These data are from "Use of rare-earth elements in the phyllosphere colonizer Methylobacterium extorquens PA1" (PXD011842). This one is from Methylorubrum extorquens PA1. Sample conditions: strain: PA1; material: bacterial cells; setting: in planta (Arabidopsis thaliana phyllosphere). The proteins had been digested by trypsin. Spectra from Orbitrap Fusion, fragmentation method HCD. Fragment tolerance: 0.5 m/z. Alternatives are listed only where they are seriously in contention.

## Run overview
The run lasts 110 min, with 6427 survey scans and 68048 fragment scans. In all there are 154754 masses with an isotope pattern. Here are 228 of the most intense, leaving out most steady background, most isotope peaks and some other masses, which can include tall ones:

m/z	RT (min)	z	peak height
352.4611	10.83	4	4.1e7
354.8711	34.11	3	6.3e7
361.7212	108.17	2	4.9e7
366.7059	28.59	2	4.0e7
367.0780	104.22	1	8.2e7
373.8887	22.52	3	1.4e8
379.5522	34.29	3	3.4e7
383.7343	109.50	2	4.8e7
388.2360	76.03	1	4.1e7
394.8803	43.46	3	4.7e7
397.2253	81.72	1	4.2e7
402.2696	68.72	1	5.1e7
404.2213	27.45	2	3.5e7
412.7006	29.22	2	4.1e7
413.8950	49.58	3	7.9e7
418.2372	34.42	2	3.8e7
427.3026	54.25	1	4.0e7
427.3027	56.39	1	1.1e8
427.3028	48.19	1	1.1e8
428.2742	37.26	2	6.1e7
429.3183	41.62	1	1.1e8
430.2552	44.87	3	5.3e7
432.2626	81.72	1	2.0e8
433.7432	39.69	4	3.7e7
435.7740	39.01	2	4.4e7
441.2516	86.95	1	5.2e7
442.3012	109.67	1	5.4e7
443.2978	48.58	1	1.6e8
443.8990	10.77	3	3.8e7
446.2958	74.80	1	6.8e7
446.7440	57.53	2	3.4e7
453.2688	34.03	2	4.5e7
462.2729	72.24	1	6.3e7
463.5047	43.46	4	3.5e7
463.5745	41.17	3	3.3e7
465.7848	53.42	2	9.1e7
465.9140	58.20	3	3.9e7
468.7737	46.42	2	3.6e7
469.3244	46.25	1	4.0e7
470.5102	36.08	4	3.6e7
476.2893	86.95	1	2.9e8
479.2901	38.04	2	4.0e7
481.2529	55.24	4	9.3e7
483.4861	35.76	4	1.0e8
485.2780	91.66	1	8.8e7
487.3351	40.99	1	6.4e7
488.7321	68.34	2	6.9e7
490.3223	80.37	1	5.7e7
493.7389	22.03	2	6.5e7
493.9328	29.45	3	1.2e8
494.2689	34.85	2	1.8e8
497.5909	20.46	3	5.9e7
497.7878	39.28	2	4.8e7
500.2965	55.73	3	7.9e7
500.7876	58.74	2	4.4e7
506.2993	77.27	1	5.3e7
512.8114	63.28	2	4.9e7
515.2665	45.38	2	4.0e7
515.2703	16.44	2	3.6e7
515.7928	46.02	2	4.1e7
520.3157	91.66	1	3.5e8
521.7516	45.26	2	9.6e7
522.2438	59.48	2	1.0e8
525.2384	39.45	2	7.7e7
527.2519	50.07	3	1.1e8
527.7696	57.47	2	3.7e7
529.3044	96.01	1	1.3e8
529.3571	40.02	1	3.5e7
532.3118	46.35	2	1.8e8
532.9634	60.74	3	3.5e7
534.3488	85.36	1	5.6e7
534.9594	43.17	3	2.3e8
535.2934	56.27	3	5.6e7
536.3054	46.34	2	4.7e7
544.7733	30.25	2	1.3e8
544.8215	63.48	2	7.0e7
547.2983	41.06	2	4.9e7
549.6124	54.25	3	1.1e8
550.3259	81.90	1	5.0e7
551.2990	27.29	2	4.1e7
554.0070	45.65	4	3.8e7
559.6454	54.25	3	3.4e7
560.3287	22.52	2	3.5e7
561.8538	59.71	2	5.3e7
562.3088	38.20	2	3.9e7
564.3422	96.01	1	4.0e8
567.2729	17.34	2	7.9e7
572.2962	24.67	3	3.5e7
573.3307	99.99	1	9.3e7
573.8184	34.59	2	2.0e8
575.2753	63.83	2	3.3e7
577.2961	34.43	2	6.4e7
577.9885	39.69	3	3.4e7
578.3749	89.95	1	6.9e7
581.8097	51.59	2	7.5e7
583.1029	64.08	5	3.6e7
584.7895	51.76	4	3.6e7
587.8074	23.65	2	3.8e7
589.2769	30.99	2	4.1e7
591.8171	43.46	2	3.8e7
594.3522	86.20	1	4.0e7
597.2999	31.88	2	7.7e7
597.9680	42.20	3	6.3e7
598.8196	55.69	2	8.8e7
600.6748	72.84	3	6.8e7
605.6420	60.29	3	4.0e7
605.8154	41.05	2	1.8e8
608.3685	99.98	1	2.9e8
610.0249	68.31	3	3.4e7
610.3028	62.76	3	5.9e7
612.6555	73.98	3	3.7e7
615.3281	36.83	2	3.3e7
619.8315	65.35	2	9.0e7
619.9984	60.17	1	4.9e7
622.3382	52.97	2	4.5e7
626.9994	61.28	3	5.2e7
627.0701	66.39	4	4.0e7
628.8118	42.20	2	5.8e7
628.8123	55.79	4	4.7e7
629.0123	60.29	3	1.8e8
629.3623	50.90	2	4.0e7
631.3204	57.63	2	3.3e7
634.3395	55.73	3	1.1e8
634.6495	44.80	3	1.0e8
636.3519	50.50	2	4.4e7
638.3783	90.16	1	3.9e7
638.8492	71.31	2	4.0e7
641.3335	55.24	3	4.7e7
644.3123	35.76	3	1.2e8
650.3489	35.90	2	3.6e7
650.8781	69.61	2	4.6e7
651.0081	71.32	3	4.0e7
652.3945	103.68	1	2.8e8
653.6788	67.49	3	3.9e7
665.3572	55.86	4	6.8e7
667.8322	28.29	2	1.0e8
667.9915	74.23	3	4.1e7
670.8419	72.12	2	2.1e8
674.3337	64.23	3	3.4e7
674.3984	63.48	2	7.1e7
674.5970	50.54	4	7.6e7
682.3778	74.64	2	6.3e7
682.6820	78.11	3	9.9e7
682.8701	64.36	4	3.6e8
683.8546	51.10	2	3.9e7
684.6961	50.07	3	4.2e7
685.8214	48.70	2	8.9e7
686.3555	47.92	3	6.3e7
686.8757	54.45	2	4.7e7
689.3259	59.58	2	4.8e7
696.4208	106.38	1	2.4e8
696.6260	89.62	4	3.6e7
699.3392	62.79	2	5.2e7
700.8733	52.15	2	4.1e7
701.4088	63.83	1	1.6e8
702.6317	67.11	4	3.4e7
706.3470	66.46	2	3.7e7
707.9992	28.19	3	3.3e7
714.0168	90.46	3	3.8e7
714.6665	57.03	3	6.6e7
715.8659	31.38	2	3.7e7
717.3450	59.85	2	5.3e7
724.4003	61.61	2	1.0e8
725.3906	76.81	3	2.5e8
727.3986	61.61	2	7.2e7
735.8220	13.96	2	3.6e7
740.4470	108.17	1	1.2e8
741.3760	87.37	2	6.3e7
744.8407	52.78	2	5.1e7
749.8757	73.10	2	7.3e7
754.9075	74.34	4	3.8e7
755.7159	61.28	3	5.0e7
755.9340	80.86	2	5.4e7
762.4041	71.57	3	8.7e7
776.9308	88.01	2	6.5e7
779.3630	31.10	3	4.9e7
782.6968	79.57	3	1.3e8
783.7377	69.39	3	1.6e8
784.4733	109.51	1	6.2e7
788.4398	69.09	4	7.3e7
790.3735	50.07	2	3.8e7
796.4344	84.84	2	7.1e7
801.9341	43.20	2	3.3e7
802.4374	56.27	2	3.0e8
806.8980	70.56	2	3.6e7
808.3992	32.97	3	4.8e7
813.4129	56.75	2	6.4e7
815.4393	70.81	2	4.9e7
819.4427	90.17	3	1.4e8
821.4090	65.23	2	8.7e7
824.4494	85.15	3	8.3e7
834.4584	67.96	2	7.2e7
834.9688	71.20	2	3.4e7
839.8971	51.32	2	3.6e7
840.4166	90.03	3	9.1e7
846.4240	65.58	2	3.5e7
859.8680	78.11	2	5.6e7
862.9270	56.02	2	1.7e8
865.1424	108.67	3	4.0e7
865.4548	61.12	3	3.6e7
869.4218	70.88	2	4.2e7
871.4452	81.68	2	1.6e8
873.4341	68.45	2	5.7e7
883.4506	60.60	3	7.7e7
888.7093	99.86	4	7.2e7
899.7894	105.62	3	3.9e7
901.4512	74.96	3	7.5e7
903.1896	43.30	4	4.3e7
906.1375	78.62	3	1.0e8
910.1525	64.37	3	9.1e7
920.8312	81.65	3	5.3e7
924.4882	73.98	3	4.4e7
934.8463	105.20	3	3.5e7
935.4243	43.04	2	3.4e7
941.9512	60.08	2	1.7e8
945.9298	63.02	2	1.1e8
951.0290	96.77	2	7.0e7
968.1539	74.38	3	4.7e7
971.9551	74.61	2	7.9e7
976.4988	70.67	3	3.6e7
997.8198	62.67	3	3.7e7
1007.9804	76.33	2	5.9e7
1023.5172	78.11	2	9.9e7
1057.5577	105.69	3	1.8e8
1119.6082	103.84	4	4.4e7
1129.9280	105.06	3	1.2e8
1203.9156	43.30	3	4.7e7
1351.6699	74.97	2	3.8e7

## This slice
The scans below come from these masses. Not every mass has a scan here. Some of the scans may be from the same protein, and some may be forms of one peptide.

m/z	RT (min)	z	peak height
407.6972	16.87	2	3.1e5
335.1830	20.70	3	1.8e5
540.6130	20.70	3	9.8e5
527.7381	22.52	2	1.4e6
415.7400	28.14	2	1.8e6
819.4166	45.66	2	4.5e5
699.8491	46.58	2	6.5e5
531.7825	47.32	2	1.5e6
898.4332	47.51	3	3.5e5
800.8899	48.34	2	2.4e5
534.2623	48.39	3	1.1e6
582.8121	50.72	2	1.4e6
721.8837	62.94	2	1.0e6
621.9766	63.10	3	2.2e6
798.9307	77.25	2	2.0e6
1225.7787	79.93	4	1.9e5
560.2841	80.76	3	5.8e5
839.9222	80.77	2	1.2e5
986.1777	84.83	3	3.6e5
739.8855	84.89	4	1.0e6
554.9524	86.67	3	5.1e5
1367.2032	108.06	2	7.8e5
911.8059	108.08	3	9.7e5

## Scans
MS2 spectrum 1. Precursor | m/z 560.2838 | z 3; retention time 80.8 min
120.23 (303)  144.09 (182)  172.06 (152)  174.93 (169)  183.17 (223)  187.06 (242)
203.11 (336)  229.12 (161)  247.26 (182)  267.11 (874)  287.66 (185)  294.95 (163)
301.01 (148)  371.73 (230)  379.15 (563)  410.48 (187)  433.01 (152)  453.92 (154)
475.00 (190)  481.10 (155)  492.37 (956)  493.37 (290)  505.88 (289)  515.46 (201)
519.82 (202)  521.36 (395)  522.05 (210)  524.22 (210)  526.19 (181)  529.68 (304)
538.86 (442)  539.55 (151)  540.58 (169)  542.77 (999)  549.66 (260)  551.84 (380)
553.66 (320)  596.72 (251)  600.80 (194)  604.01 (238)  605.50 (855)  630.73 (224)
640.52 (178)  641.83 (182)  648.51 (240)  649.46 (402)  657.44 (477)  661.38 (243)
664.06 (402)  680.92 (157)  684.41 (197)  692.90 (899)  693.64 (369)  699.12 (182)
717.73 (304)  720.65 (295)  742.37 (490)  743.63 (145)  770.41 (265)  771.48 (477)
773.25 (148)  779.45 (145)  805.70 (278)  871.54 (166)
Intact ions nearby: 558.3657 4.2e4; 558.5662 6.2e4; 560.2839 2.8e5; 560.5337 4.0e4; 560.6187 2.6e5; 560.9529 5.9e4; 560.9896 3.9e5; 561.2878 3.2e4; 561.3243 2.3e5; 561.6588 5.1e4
First choice: M[Oxidation]FANTDLQHLLFGR
Chance of being right: 99%
Source protein: Cytochrome o ubiquinol oxidase subunit I (cyoB, A0A1S1PAY9, Methylorubrum extorquens)
Peak labels: 492.37 (y4 or y8²⁺), 692.90 (y12²⁺), 267.11 (a2), 605.50 (y5), 379.15 (y3), 742.37 (y6), 657.44 (y11²⁺), 120.23 (F immonium), 371.73 (y6²⁺), 600.80 (y10²⁺), 174.93 (y1)

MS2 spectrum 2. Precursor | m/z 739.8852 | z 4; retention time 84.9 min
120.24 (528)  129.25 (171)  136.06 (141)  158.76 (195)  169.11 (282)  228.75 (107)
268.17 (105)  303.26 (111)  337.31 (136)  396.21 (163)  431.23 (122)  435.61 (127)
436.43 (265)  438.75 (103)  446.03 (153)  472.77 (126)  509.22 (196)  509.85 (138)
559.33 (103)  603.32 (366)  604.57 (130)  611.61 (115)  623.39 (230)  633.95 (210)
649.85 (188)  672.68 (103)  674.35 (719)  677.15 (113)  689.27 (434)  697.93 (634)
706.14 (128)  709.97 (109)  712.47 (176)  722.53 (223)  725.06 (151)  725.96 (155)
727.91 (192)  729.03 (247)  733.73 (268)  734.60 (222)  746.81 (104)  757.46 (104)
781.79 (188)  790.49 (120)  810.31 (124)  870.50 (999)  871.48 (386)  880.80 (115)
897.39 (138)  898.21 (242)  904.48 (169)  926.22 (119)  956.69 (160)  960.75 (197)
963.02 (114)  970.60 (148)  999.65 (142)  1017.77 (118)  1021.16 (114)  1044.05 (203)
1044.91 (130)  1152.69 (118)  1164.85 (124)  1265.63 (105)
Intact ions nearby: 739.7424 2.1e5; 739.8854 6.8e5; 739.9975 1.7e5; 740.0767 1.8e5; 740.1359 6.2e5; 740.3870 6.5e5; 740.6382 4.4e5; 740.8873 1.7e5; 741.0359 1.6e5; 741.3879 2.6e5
First choice: HVGLSEVSVEDIEAAQKFFPVASVQNR
Chance of being right: 99%
Source protein: Aldo/keto reductase (Mchl_5154, B7KUX9, Methylorubrum extorquens)
Peak labels: 870.50 (y8), 674.35 (y6), 697.93 (b13²⁺), 120.24 (F immonium), 871.48 (y8+i), 603.32 (y5), 729.03 (b20³⁺), 623.39 (b6), 722.53 (b7), 1044.05 (b19²⁺), 960.75 (y17²⁺), 781.79 (y14²⁺), 970.60 (b18²⁺), 1152.69 (b11), 1265.63 (b12)

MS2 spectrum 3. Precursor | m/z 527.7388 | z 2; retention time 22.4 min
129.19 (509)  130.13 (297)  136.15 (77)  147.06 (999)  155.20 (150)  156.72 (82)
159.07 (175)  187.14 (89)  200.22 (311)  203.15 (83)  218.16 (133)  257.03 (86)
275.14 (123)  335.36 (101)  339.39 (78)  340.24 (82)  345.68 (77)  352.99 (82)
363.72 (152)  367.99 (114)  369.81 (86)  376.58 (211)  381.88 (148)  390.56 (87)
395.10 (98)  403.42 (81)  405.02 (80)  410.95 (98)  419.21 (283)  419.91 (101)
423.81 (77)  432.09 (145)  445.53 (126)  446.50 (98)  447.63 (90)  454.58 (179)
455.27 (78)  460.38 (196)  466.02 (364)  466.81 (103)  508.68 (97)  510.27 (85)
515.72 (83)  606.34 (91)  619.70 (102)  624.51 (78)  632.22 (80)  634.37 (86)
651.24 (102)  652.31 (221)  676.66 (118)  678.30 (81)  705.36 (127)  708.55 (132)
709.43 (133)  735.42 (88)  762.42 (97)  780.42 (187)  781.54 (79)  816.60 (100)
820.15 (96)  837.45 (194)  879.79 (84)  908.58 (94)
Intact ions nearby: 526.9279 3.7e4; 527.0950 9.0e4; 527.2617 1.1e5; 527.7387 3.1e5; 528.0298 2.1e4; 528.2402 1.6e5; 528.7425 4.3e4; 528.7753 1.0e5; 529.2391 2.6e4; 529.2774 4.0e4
First choice: AGHEAWQGAGA
Chance of being right: 99%
Source protein: Aldo/keto reductase (Mchl_5154, B7KUX9, Methylorubrum extorquens)
Peak labels: 147.06 (y2), 129.19 (b2), 200.22 (y3-H2O), 652.31 (b6), 837.45 (b8), 780.42 (b7), 159.07 (W immonium), 218.16 (y3), 275.14 (y4), 395.10 (b4), 762.42 (b7-H2O), 634.37 (b6-H2O), 781.54 (b7+i)

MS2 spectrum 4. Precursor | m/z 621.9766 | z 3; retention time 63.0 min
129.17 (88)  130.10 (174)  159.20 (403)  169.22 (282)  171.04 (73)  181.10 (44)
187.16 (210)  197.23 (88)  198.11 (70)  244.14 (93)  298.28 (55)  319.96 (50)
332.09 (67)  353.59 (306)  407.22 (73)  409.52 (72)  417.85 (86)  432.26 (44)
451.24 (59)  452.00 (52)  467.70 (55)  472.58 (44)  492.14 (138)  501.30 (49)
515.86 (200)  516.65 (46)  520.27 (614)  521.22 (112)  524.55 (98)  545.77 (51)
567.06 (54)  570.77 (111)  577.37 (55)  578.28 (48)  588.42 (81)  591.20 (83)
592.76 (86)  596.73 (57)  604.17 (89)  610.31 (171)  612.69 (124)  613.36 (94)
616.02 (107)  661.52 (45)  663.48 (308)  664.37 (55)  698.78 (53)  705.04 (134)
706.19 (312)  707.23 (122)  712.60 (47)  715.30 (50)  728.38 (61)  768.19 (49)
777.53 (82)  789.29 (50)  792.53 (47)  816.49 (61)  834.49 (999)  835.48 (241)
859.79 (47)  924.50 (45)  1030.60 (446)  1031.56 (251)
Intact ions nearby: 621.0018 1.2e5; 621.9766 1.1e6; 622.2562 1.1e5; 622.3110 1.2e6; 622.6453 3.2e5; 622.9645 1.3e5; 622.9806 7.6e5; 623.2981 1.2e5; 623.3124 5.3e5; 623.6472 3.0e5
First choice: HGPDIWQPVGNPDYLR
Chance of being right: 99%
Source protein: Aldo/keto reductase (Mchl_5154, B7KUX9, Methylorubrum extorquens)
Peak labels: 834.49 (y7 or b7), 520.27 (b5), 1030.60 (y9 or b9), 159.20 (W immonium), 663.48 (y5), 353.59 (b6²⁺), 515.86 (y9²⁺ or b9²⁺), 521.22 (b5+i), 616.02 (parent-H2O³⁺), 417.85 (b7²⁺ or y7²⁺), 777.53 (y6), 407.22 (b4), 451.24 (y3), 664.37 (y5+i)

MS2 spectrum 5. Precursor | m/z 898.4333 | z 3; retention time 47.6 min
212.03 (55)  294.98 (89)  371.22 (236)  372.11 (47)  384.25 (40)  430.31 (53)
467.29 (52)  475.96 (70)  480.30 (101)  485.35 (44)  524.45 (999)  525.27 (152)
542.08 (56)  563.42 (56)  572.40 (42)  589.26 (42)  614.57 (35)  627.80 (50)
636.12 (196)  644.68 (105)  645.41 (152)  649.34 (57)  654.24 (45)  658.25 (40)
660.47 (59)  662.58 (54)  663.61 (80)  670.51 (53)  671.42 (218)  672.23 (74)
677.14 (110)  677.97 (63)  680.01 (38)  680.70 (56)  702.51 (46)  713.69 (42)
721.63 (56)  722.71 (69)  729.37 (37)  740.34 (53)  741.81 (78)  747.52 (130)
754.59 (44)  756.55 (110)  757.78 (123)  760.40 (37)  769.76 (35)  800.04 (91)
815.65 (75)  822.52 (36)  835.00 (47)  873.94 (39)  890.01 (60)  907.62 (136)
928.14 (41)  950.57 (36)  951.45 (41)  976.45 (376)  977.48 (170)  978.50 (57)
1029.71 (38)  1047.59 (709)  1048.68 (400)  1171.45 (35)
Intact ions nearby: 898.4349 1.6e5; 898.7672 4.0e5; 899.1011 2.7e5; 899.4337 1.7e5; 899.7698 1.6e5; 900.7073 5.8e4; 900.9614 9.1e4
First choice: KGMADDETQPNTATSVPPVGPNDPVR
Chance of being right: 90%
Source protein: Sec-independent protein translocase protein TatA (tatA, A9W7L6, Methylorubrum extorquens)
Peak labels: 524.45 (y10²⁺), 1047.59 (y10), 1048.68 (y10+i), 976.45 (b9), 371.22 (y3), 671.42 (b13-H2O²⁺), 977.48 (b9+i), 747.52 (b7), 644.68 (b12²⁺), 372.11 (y3+i), 729.37 (b7-H2O), 950.57 (y9)

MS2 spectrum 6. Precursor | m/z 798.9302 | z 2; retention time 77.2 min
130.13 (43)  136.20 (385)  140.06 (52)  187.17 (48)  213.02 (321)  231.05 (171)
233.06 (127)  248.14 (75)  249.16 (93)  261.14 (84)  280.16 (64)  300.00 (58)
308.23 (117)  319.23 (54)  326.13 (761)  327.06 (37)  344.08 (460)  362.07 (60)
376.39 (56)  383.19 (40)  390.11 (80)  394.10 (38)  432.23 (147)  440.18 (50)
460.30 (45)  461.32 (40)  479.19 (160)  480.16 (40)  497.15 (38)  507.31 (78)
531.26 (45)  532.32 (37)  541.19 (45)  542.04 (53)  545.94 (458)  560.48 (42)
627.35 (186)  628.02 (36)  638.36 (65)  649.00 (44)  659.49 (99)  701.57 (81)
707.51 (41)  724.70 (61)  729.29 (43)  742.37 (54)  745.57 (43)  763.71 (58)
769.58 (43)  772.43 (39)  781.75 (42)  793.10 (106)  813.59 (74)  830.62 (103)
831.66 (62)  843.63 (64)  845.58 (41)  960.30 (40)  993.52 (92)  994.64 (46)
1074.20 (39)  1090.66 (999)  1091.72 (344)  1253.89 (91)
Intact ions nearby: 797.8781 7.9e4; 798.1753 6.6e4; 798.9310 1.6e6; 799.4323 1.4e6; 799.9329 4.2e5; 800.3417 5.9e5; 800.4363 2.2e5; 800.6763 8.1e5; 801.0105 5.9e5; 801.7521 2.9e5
First choice: ETLYPYEGLVIATK
Chance of being right: 99%
Source protein: Aldo/keto reductase (Mchl_5154, B7KUX9, Methylorubrum extorquens)
Peak labels: 1090.66 (y10), 326.13 (b3-H2O), 344.08 (b3), 545.94 (y10²⁺), 136.20 (Y immonium), 1091.72 (y10+i), 213.02 (b2-H2O), 627.35 (y11²⁺ or y6-NH3), 231.05 (b2), 479.19 (a4), 432.23 (y4), 830.62 (y8), 993.52 (y9), 1253.89 (y11), 701.57 (y7), 507.31 (b4), 248.14 (y2), 813.59 (y8-NH3), 831.66 (y8+i), 319.23 (y3), 994.64 (y9+i), 531.26 (y5), 130.13 (y1-NH3)

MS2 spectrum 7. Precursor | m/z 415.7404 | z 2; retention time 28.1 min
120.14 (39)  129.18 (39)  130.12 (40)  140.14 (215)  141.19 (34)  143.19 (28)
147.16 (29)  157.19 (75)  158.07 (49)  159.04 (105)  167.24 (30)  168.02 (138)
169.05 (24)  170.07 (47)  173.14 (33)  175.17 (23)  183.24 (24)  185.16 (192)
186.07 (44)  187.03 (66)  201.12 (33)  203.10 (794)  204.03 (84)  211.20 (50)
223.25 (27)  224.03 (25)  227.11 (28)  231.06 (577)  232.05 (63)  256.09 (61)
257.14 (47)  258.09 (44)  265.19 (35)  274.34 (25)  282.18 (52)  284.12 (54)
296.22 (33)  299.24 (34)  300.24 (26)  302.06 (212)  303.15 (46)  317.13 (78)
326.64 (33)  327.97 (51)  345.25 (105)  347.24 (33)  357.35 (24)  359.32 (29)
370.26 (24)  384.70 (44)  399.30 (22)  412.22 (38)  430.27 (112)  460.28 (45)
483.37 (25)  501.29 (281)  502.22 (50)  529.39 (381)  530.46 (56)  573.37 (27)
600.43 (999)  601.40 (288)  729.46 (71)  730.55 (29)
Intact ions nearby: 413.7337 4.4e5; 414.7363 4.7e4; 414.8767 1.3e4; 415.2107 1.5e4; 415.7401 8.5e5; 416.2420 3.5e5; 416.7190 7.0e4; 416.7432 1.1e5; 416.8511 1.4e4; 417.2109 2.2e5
First choice: TEALAARV
Chance of being right: 80%
Source protein: Cytochrome o ubiquinol oxidase subunit I (cyoB, A0A1S1PAY9, Methylorubrum extorquens), if the peptide is right
Peak labels: 600.43 (y6), 203.10 (a2), 231.06 (b2), 529.39 (y5), 601.40 (y6+i), 302.06 (b3), 345.25 (y3), 729.46 (y7), 530.46 (y5+i), 284.12 (b3-H2O), 730.55 (y7+i), 399.30 (y4-NH3)

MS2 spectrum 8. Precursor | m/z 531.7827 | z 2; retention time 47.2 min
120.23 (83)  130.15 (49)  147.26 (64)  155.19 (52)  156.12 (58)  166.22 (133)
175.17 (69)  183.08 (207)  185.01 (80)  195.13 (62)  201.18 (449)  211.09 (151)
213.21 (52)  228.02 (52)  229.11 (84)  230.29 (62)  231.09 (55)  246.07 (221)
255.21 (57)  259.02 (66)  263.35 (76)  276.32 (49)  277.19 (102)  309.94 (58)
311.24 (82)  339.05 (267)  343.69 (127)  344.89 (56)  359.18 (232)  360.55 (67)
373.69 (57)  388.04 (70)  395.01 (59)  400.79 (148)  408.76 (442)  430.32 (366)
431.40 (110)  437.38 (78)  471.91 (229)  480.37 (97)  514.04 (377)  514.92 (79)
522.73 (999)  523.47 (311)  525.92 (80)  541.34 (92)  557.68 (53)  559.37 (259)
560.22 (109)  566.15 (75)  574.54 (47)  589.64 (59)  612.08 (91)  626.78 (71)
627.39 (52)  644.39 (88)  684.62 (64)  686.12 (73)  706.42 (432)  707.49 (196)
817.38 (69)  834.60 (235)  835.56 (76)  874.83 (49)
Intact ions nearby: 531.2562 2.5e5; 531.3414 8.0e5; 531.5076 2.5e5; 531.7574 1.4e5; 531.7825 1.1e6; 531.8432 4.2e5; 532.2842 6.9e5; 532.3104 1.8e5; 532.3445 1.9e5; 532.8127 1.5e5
First choice: EVQFEAIAR
Chance of being right: 99%
Source protein: Aldo/keto reductase (Mchl_5154, B7KUX9, Methylorubrum extorquens)
Peak labels: 522.73 (parent-H2O²⁺), 201.18 (a2), 408.76 (y7-H2O²⁺), 706.42 (y6), 430.32 (y4), 339.05 (b3-H2O), 559.37 (y5), 834.60 (y7), 359.18 (y3), 246.07 (y2), 707.49 (y6+i), 211.09 (b2-H2O), 431.40 (y4+i), 560.22 (y5+i), 541.34 (y5-H2O), 229.11 (b2), 120.23 (F immonium), 835.56 (y7+i), 175.17 (y1)

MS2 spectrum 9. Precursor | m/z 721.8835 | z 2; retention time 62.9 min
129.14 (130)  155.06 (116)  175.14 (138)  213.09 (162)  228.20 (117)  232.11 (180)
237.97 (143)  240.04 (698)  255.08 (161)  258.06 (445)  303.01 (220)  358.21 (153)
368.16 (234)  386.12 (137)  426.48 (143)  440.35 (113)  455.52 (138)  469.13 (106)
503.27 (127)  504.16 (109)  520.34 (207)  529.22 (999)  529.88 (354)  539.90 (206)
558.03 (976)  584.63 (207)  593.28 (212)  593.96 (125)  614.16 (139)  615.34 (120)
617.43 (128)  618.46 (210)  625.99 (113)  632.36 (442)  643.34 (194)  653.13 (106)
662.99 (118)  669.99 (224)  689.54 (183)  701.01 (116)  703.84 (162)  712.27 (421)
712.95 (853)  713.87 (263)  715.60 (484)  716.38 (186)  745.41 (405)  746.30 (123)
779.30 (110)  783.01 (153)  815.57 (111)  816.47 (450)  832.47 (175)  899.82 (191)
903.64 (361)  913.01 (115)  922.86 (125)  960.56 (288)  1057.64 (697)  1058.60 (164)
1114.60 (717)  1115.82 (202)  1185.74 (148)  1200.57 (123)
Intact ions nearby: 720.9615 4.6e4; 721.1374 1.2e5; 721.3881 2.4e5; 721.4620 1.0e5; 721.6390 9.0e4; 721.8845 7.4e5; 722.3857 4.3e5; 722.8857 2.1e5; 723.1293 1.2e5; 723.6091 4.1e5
First choice: GSLAGPGSALESIAGR
Chance of being right: 99%
Source protein: Aldo/keto reductase (Mchl_5154, B7KUX9, Methylorubrum extorquens)
Peak labels: 529.22 (y11²⁺), 558.03 (y12²⁺), 712.95 (parent-H2O²⁺), 1114.60 (y12), 240.04 (b3-H2O), 1057.64 (y11), 816.47 (y8), 258.06 (b3), 632.36 (y6), 745.41 (y7), 903.64 (y9), 960.56 (y10), 368.16 (b5-H2O), 303.01 (y3), 593.28 (y13²⁺), 232.11 (y2), 1058.60 (y11+i), 358.21 (a5), 1185.74 (y13), 175.14 (y1), 386.12 (b5), 503.27 (y5), 746.30 (y7+i)

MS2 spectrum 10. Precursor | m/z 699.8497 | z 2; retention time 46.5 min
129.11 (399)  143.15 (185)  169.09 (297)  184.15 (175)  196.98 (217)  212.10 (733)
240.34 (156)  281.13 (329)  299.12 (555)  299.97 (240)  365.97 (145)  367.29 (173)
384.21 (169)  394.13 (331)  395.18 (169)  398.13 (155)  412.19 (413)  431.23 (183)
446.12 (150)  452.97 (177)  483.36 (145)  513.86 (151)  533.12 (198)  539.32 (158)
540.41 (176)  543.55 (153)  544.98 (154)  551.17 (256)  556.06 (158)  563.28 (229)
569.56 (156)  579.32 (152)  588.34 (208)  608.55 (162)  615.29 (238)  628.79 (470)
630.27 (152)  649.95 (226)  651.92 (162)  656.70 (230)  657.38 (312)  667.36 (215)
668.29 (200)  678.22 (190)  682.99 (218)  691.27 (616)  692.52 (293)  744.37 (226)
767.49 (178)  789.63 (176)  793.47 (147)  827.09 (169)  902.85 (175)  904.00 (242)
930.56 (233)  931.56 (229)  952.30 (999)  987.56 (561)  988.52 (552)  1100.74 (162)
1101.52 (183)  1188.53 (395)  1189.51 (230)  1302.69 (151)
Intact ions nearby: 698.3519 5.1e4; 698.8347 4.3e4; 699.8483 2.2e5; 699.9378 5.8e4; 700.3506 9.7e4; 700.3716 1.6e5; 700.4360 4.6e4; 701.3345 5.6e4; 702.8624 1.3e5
First choice: unidentified

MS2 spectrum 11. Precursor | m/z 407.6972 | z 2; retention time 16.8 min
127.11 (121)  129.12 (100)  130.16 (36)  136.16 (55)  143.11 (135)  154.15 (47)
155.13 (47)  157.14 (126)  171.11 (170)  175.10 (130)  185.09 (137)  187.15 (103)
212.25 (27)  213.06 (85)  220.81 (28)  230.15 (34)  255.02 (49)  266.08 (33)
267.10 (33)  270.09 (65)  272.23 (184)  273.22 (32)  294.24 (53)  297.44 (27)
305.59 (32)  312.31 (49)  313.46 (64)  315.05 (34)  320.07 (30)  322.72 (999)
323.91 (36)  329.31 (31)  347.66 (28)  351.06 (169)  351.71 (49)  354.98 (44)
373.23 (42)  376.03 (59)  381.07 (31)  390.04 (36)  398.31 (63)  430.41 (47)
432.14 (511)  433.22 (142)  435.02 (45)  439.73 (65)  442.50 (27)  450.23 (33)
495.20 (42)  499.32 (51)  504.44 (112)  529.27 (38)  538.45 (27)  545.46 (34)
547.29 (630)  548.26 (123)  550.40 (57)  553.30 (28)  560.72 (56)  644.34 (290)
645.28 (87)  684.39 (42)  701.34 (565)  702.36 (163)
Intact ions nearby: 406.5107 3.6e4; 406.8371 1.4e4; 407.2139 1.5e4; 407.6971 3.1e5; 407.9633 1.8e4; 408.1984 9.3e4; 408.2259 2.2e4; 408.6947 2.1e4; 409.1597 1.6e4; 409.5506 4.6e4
First choice: IGPDC[Carbamidomethyl]PR
Chance of being right: 99%
Source protein: Aldo/keto reductase (Mchl_5154, B7KUX9, Methylorubrum extorquens)
Peak labels: 322.72 (y5²⁺), 547.29 (y4), 701.34 (y6), 432.14 (y3), 644.34 (y5), 272.23 (y2), 171.11 (b2), 702.36 (y6+i), 433.22 (y3+i), 143.11 (a2), 175.10 (y1), 157.14 (y1-H2O), 548.26 (y4+i), 645.28 (y5+i), 529.27 (y4-H2O)

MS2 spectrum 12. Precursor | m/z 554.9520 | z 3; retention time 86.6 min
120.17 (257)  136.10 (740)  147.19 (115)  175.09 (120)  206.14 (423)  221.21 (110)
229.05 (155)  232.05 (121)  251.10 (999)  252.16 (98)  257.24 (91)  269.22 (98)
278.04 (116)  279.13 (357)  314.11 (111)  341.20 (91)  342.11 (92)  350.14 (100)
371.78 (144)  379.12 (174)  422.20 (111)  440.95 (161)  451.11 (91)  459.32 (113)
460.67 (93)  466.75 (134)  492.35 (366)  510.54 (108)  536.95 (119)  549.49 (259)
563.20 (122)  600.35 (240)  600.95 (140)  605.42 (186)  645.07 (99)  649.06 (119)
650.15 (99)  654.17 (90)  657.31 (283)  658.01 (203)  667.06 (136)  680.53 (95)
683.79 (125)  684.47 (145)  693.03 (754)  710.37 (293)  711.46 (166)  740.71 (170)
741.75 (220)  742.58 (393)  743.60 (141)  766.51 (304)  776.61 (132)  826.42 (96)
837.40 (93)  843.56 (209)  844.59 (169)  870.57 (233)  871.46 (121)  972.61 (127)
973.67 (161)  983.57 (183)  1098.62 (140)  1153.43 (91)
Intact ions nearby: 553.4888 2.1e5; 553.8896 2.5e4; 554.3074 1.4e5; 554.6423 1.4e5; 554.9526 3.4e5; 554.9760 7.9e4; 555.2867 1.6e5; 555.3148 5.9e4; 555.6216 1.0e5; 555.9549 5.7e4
Relative to scan 1, this peptide measures about 16.00 Da lighter. Shared peaks include that scan's y1, y3, y5, y6, y6²⁺, y10²⁺, y11²⁺ and y12²⁺.
First choice: MFANTDLQHLLFGR
Chance of being right: 99%
Source protein: Cytochrome o ubiquinol oxidase subunit I (cyoB, A0A1S1PAY9, Methylorubrum extorquens)
Peak labels: 251.10 (a2), 693.03 (y12²⁺), 742.58 (y6), 492.35 (y4), 279.13 (b2), 766.51 (y13²⁺), 657.31 (y11²⁺), 120.17 (F immonium), 600.35 (y10²⁺), 870.57 (y7), 605.42 (y5), 983.57 (y8), 379.12 (y3), 371.78 (y6²⁺), 743.60 (y6+i), 1098.62 (y9), 871.46 (y7+i), 232.05 (y2), 175.09 (y1), 350.14 (b3)

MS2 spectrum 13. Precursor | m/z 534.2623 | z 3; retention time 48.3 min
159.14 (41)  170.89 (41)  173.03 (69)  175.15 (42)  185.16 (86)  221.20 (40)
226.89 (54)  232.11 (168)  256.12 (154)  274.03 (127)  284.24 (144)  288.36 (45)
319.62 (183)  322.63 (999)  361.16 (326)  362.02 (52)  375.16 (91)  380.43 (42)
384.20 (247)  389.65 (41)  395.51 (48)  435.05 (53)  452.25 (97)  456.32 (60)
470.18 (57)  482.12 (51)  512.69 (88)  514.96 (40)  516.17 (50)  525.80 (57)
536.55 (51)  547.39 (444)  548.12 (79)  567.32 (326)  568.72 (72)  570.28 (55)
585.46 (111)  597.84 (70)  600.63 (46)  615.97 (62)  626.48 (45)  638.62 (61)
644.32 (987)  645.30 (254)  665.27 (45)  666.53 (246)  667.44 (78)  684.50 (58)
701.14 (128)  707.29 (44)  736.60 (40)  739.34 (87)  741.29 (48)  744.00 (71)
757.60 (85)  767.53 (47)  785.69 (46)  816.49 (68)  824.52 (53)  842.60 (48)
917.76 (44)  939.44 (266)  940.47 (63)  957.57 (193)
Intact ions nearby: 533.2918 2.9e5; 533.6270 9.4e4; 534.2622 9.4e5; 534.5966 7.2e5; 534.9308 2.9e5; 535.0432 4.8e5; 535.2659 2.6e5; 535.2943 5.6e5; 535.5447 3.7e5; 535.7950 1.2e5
First choice: EALRDVTGDPWEGR
Chance of being right: 99%
Source protein: Cytochrome o ubiquinol oxidase subunit I (cyoB, A0A1S1PAY9, Methylorubrum extorquens)
Peak labels: 322.63 (y5²⁺), 644.32 (y5), 547.39 (y4), 361.16 (y3), 567.32 (b5-H2O), 939.44 (b9-H2O), 645.30 (y5+i), 384.20 (b7-H2O²⁺), 666.53 (b6-H2O), 957.57 (b9), 232.11 (y2), 701.14 (y12²⁺), 585.46 (b5), 452.25 (b4-H2O), 816.49 (y7), 940.47 (b9-H2O+i), 684.50 (b6), 824.52 (b8-H2O), 362.02 (y3+i), 842.60 (b8), 175.15 (y1), 159.14 (W immonium), 736.60 (y13²⁺)

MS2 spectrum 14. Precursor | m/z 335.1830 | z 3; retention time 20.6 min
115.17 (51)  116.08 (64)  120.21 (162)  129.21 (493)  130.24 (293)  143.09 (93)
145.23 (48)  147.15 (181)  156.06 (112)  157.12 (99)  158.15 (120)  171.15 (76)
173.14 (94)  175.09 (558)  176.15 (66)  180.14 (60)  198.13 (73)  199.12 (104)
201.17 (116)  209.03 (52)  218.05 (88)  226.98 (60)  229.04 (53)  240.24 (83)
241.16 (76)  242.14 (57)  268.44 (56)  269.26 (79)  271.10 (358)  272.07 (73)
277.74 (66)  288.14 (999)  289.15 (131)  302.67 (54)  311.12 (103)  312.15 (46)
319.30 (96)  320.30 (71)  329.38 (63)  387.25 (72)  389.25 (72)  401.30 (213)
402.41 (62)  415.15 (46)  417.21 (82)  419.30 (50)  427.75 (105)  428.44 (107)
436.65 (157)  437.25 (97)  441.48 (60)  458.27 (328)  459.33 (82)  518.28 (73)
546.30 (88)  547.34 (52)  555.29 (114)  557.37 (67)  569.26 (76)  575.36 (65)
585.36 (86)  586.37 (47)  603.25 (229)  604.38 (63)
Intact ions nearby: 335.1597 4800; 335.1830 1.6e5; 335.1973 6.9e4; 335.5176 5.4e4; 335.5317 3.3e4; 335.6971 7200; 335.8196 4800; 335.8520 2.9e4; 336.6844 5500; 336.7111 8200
First choice: MREEGLIR
Chance of being right: 99%
Source protein: Aldo/keto reductase (Mchl_5154, B7KUX9, Methylorubrum extorquens)
Peak labels: 288.14 (y2 or b2), 175.09 (y1), 458.27 (y4), 603.25 (b5), 401.30 (y3), 436.65 (y7²⁺), 201.17 (y3²⁺), 546.30 (b4), 459.33 (y4+i), 417.21 (b3), 389.25 (a3), 604.38 (b5+i), 402.41 (y3+i), 415.15 (b7²⁺)

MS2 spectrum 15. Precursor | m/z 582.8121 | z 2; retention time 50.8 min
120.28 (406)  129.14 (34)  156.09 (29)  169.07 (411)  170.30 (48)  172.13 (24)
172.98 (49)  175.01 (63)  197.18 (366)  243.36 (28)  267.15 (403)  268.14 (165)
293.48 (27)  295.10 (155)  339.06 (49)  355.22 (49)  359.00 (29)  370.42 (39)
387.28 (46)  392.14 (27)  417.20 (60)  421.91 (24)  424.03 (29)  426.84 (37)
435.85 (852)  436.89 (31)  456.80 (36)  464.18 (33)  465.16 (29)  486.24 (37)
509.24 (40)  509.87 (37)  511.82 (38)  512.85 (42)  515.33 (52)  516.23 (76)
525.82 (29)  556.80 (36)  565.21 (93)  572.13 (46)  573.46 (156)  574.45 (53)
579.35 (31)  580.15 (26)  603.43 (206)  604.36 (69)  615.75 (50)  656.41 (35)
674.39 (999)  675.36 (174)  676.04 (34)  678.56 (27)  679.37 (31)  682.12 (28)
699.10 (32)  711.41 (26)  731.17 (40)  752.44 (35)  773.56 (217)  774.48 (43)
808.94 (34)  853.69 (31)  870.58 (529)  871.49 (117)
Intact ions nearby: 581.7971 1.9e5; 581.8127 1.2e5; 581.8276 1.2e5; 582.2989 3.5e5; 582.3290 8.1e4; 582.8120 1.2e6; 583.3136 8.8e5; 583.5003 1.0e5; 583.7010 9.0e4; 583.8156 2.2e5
Against scan 2, the neutral mass is about 1791.90 Da lighter. Shared peaks include that scan's y5, y6 and y8.
First choice: FFPVASVQNR
Chance of being right: 99%
Source protein: Aldo/keto reductase (Mchl_5154, B7KUX9, Methylorubrum extorquens)
Peak labels: 674.39 (y6), 435.85 (y8²⁺), 870.58 (y8), 267.15 (a2), 773.56 (y7), 603.43 (y5), 675.36 (y6+i), 573.46 (parent-H2O²⁺), 295.10 (b2), 871.49 (y8+i), 516.23 (y4), 604.36 (y5+i), 175.01 (y1), 417.20 (y3), 774.48 (y7+i), 656.41 (y6-H2O), 392.14 (b3)

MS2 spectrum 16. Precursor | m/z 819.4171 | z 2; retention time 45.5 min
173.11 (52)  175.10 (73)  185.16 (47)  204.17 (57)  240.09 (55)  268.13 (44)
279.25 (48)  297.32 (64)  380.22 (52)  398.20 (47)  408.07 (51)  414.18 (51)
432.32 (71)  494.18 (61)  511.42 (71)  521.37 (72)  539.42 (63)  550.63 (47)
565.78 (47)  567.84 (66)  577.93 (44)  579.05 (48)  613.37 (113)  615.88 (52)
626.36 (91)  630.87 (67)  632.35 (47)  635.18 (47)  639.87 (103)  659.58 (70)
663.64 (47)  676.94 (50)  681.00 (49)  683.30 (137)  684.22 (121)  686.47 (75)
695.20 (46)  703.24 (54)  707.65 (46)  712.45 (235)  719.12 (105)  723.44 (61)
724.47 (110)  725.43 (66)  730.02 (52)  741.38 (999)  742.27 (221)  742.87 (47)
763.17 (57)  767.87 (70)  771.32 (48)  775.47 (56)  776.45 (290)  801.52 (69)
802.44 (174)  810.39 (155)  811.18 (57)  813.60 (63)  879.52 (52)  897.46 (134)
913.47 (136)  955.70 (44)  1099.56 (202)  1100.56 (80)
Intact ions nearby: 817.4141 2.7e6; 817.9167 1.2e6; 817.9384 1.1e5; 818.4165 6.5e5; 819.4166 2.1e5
First choice: ITGPGIWGDPPDREK
Chance of being right: 99%
Source protein: Aldo/keto reductase (Mchl_5154, B7KUX9, Methylorubrum extorquens)
Peak labels: 741.38 (y6), 712.45 (y13²⁺), 742.27 (y6+i), 1099.56 (y9), 810.39 (parent-H2O²⁺), 913.47 (y8), 897.46 (b9), 724.47 (y6-NH3), 626.36 (y5-H2O or y11-H2O²⁺), 1100.56 (y9+i), 521.37 (b6-H2O), 511.42 (a6), 432.32 (y3), 725.43 (b7), 539.42 (b6), 723.44 (y6-H2O), 879.52 (b9-H2O), 414.18 (y3-H2O), 398.20 (a5)

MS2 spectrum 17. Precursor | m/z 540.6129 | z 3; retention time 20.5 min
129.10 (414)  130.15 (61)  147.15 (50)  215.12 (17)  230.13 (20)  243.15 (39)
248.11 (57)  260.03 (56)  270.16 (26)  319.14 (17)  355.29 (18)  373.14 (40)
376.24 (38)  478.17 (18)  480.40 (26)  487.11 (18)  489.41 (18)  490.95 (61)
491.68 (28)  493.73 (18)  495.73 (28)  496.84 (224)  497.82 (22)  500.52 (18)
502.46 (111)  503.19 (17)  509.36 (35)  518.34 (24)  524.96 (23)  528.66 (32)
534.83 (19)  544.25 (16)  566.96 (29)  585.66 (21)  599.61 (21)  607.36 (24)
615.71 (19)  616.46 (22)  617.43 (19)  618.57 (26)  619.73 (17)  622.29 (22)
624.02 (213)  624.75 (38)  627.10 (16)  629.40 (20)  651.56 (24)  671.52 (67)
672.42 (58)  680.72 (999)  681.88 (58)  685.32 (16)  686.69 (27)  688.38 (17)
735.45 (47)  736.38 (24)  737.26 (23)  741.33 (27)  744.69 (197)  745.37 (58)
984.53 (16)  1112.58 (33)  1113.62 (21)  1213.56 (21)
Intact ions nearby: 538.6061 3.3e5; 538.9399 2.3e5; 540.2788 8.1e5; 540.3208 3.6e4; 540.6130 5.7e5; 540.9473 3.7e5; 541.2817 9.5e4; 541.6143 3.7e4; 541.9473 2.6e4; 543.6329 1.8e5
First choice: MKLNEIRDNEGATK as its M+1 isotope
Chance of being right: 90%
Source protein: Large ribosomal subunit protein uL15 (rplO, A9W4S1, Methylorubrum extorquens)
Peak labels: 680.72 (y12²⁺), 129.10 (y1-H2O), 496.84 (y13³⁺), 624.02 (y11²⁺), 744.69 (y13²⁺), 502.46 (y9²⁺), 248.11 (y2), 260.03 (b2), 147.15 (y1), 373.14 (b3), 243.15 (b2-NH3), 376.24 (y4), 566.96 (y10²⁺), 616.46 (b5), 622.29 (b10²⁺), 230.13 (y2-H2O)

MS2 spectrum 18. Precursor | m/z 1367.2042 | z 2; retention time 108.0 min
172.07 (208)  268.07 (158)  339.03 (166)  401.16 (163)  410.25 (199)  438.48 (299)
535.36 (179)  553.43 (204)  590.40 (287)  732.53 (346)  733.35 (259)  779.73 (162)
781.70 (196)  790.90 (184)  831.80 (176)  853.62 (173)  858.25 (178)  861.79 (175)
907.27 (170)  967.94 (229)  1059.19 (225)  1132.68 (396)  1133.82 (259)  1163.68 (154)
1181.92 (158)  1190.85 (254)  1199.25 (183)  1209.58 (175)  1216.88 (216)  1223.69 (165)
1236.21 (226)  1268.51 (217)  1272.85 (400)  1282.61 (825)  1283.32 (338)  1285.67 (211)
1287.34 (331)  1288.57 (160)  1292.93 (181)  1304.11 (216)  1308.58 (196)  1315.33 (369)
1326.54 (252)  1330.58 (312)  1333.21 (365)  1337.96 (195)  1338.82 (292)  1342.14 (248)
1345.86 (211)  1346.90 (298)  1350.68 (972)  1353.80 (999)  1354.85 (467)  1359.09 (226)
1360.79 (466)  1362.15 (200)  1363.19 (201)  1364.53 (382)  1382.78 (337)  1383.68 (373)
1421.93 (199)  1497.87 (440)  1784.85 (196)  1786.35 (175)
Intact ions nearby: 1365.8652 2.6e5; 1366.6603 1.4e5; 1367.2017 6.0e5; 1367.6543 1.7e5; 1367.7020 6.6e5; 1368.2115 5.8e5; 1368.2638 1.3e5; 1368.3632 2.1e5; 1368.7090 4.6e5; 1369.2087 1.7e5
First choice: AVPGLGIDLIDTADSYGPFVSEDLIR
Chance of being right: 90%
Source protein: Aldo/keto reductase (Mchl_5154, B7KUX9, Methylorubrum extorquens)
Peak labels: 1282.61 (y24²⁺), 1497.87 (y13), 1132.68 (y10), 732.53 (y6), 1382.78 (y12), 438.48 (b5), 590.40 (b7-H2O), 1133.82 (y10+i), 1784.85 (y16)

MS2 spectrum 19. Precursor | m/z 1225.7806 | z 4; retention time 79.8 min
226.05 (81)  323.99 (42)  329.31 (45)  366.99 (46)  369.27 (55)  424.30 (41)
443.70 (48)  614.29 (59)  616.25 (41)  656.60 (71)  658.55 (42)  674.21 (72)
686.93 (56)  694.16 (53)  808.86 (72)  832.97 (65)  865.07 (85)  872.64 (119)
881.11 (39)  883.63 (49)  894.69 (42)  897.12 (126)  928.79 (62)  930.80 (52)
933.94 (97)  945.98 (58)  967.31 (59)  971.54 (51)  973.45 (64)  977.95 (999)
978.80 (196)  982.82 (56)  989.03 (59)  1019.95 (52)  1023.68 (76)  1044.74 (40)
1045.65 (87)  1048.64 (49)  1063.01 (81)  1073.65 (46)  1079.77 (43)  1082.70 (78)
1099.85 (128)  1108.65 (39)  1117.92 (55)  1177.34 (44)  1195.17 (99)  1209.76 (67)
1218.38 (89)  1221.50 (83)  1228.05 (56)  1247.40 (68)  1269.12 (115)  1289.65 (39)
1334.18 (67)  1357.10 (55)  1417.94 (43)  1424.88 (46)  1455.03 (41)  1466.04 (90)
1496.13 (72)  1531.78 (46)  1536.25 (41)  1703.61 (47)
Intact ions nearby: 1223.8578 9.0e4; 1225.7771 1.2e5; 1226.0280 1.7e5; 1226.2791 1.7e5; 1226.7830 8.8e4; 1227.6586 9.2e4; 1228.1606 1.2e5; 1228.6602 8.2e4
First choice: no reliable match

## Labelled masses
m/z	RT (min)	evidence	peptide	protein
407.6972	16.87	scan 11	IGPDC[Carbamidomethyl]PR	Aldo/keto reductase (B7KUX9)
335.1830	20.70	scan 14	MREEGLIR	Aldo/keto reductase (B7KUX9)
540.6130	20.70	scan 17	MKLNEIRDNEGATK as its M+1 isotope	rplO
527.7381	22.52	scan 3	AGHEAWQGAGA	Aldo/keto reductase (B7KUX9)
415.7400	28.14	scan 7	TEALAARV (uncertain)	cyoB, if the peptide is right
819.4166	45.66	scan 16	ITGPGIWGDPPDREK	Aldo/keto reductase (B7KUX9)
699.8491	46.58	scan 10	no label	-
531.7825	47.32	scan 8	EVQFEAIAR	Aldo/keto reductase (B7KUX9)
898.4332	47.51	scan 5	KGMADDETQPNTATSVPPVGPNDPVR	tatA
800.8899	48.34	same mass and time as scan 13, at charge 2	EALRDVTGDPWEGR	cyoB
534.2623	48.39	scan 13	EALRDVTGDPWEGR	cyoB
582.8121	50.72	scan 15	FFPVASVQNR	Aldo/keto reductase (B7KUX9)
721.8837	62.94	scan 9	GSLAGPGSALESIAGR	Aldo/keto reductase (B7KUX9)
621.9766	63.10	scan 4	HGPDIWQPVGNPDYLR	Aldo/keto reductase (B7KUX9)
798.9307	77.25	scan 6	ETLYPYEGLVIATK	Aldo/keto reductase (B7KUX9)
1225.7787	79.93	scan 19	no label	-
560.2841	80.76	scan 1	M[Oxidation]FANTDLQHLLFGR	cyoB
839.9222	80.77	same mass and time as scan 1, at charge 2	M[Oxidation]FANTDLQHLLFGR	cyoB
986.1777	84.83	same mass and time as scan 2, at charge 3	HVGLSEVSVEDIEAAQKFFPVASVQNR	Aldo/keto reductase (B7KUX9)
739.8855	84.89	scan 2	HVGLSEVSVEDIEAAQKFFPVASVQNR	Aldo/keto reductase (B7KUX9)
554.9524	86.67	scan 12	MFANTDLQHLLFGR	cyoB
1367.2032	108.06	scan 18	AVPGLGIDLIDTADSYGPFVSEDLIR	Aldo/keto reductase (B7KUX9)
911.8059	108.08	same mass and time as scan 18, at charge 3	AVPGLGIDLIDTADSYGPFVSEDLIR	Aldo/keto reductase (B7KUX9)

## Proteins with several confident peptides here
- Scans 1, 12 and 13: 2 peptides of Cytochrome o ubiquinol oxidase subunit I (cyoB, A0A1S1PAY9, Methylorubrum extorquens). These scans cover residues 1-14 and 534-547 of its 667 residues. Scan 7 may belong here too.
- Scans 2, 3, 4, 6, 8, 9, 11, 14, 15, 16 and 18: 11 peptides of Aldo/keto reductase (Mchl_5154, B7KUX9, Methylorubrum extorquens). These scans cover residues 28-42, 49-88, 94-109, 132-182, 213-228 and 282-292 of its 292 residues.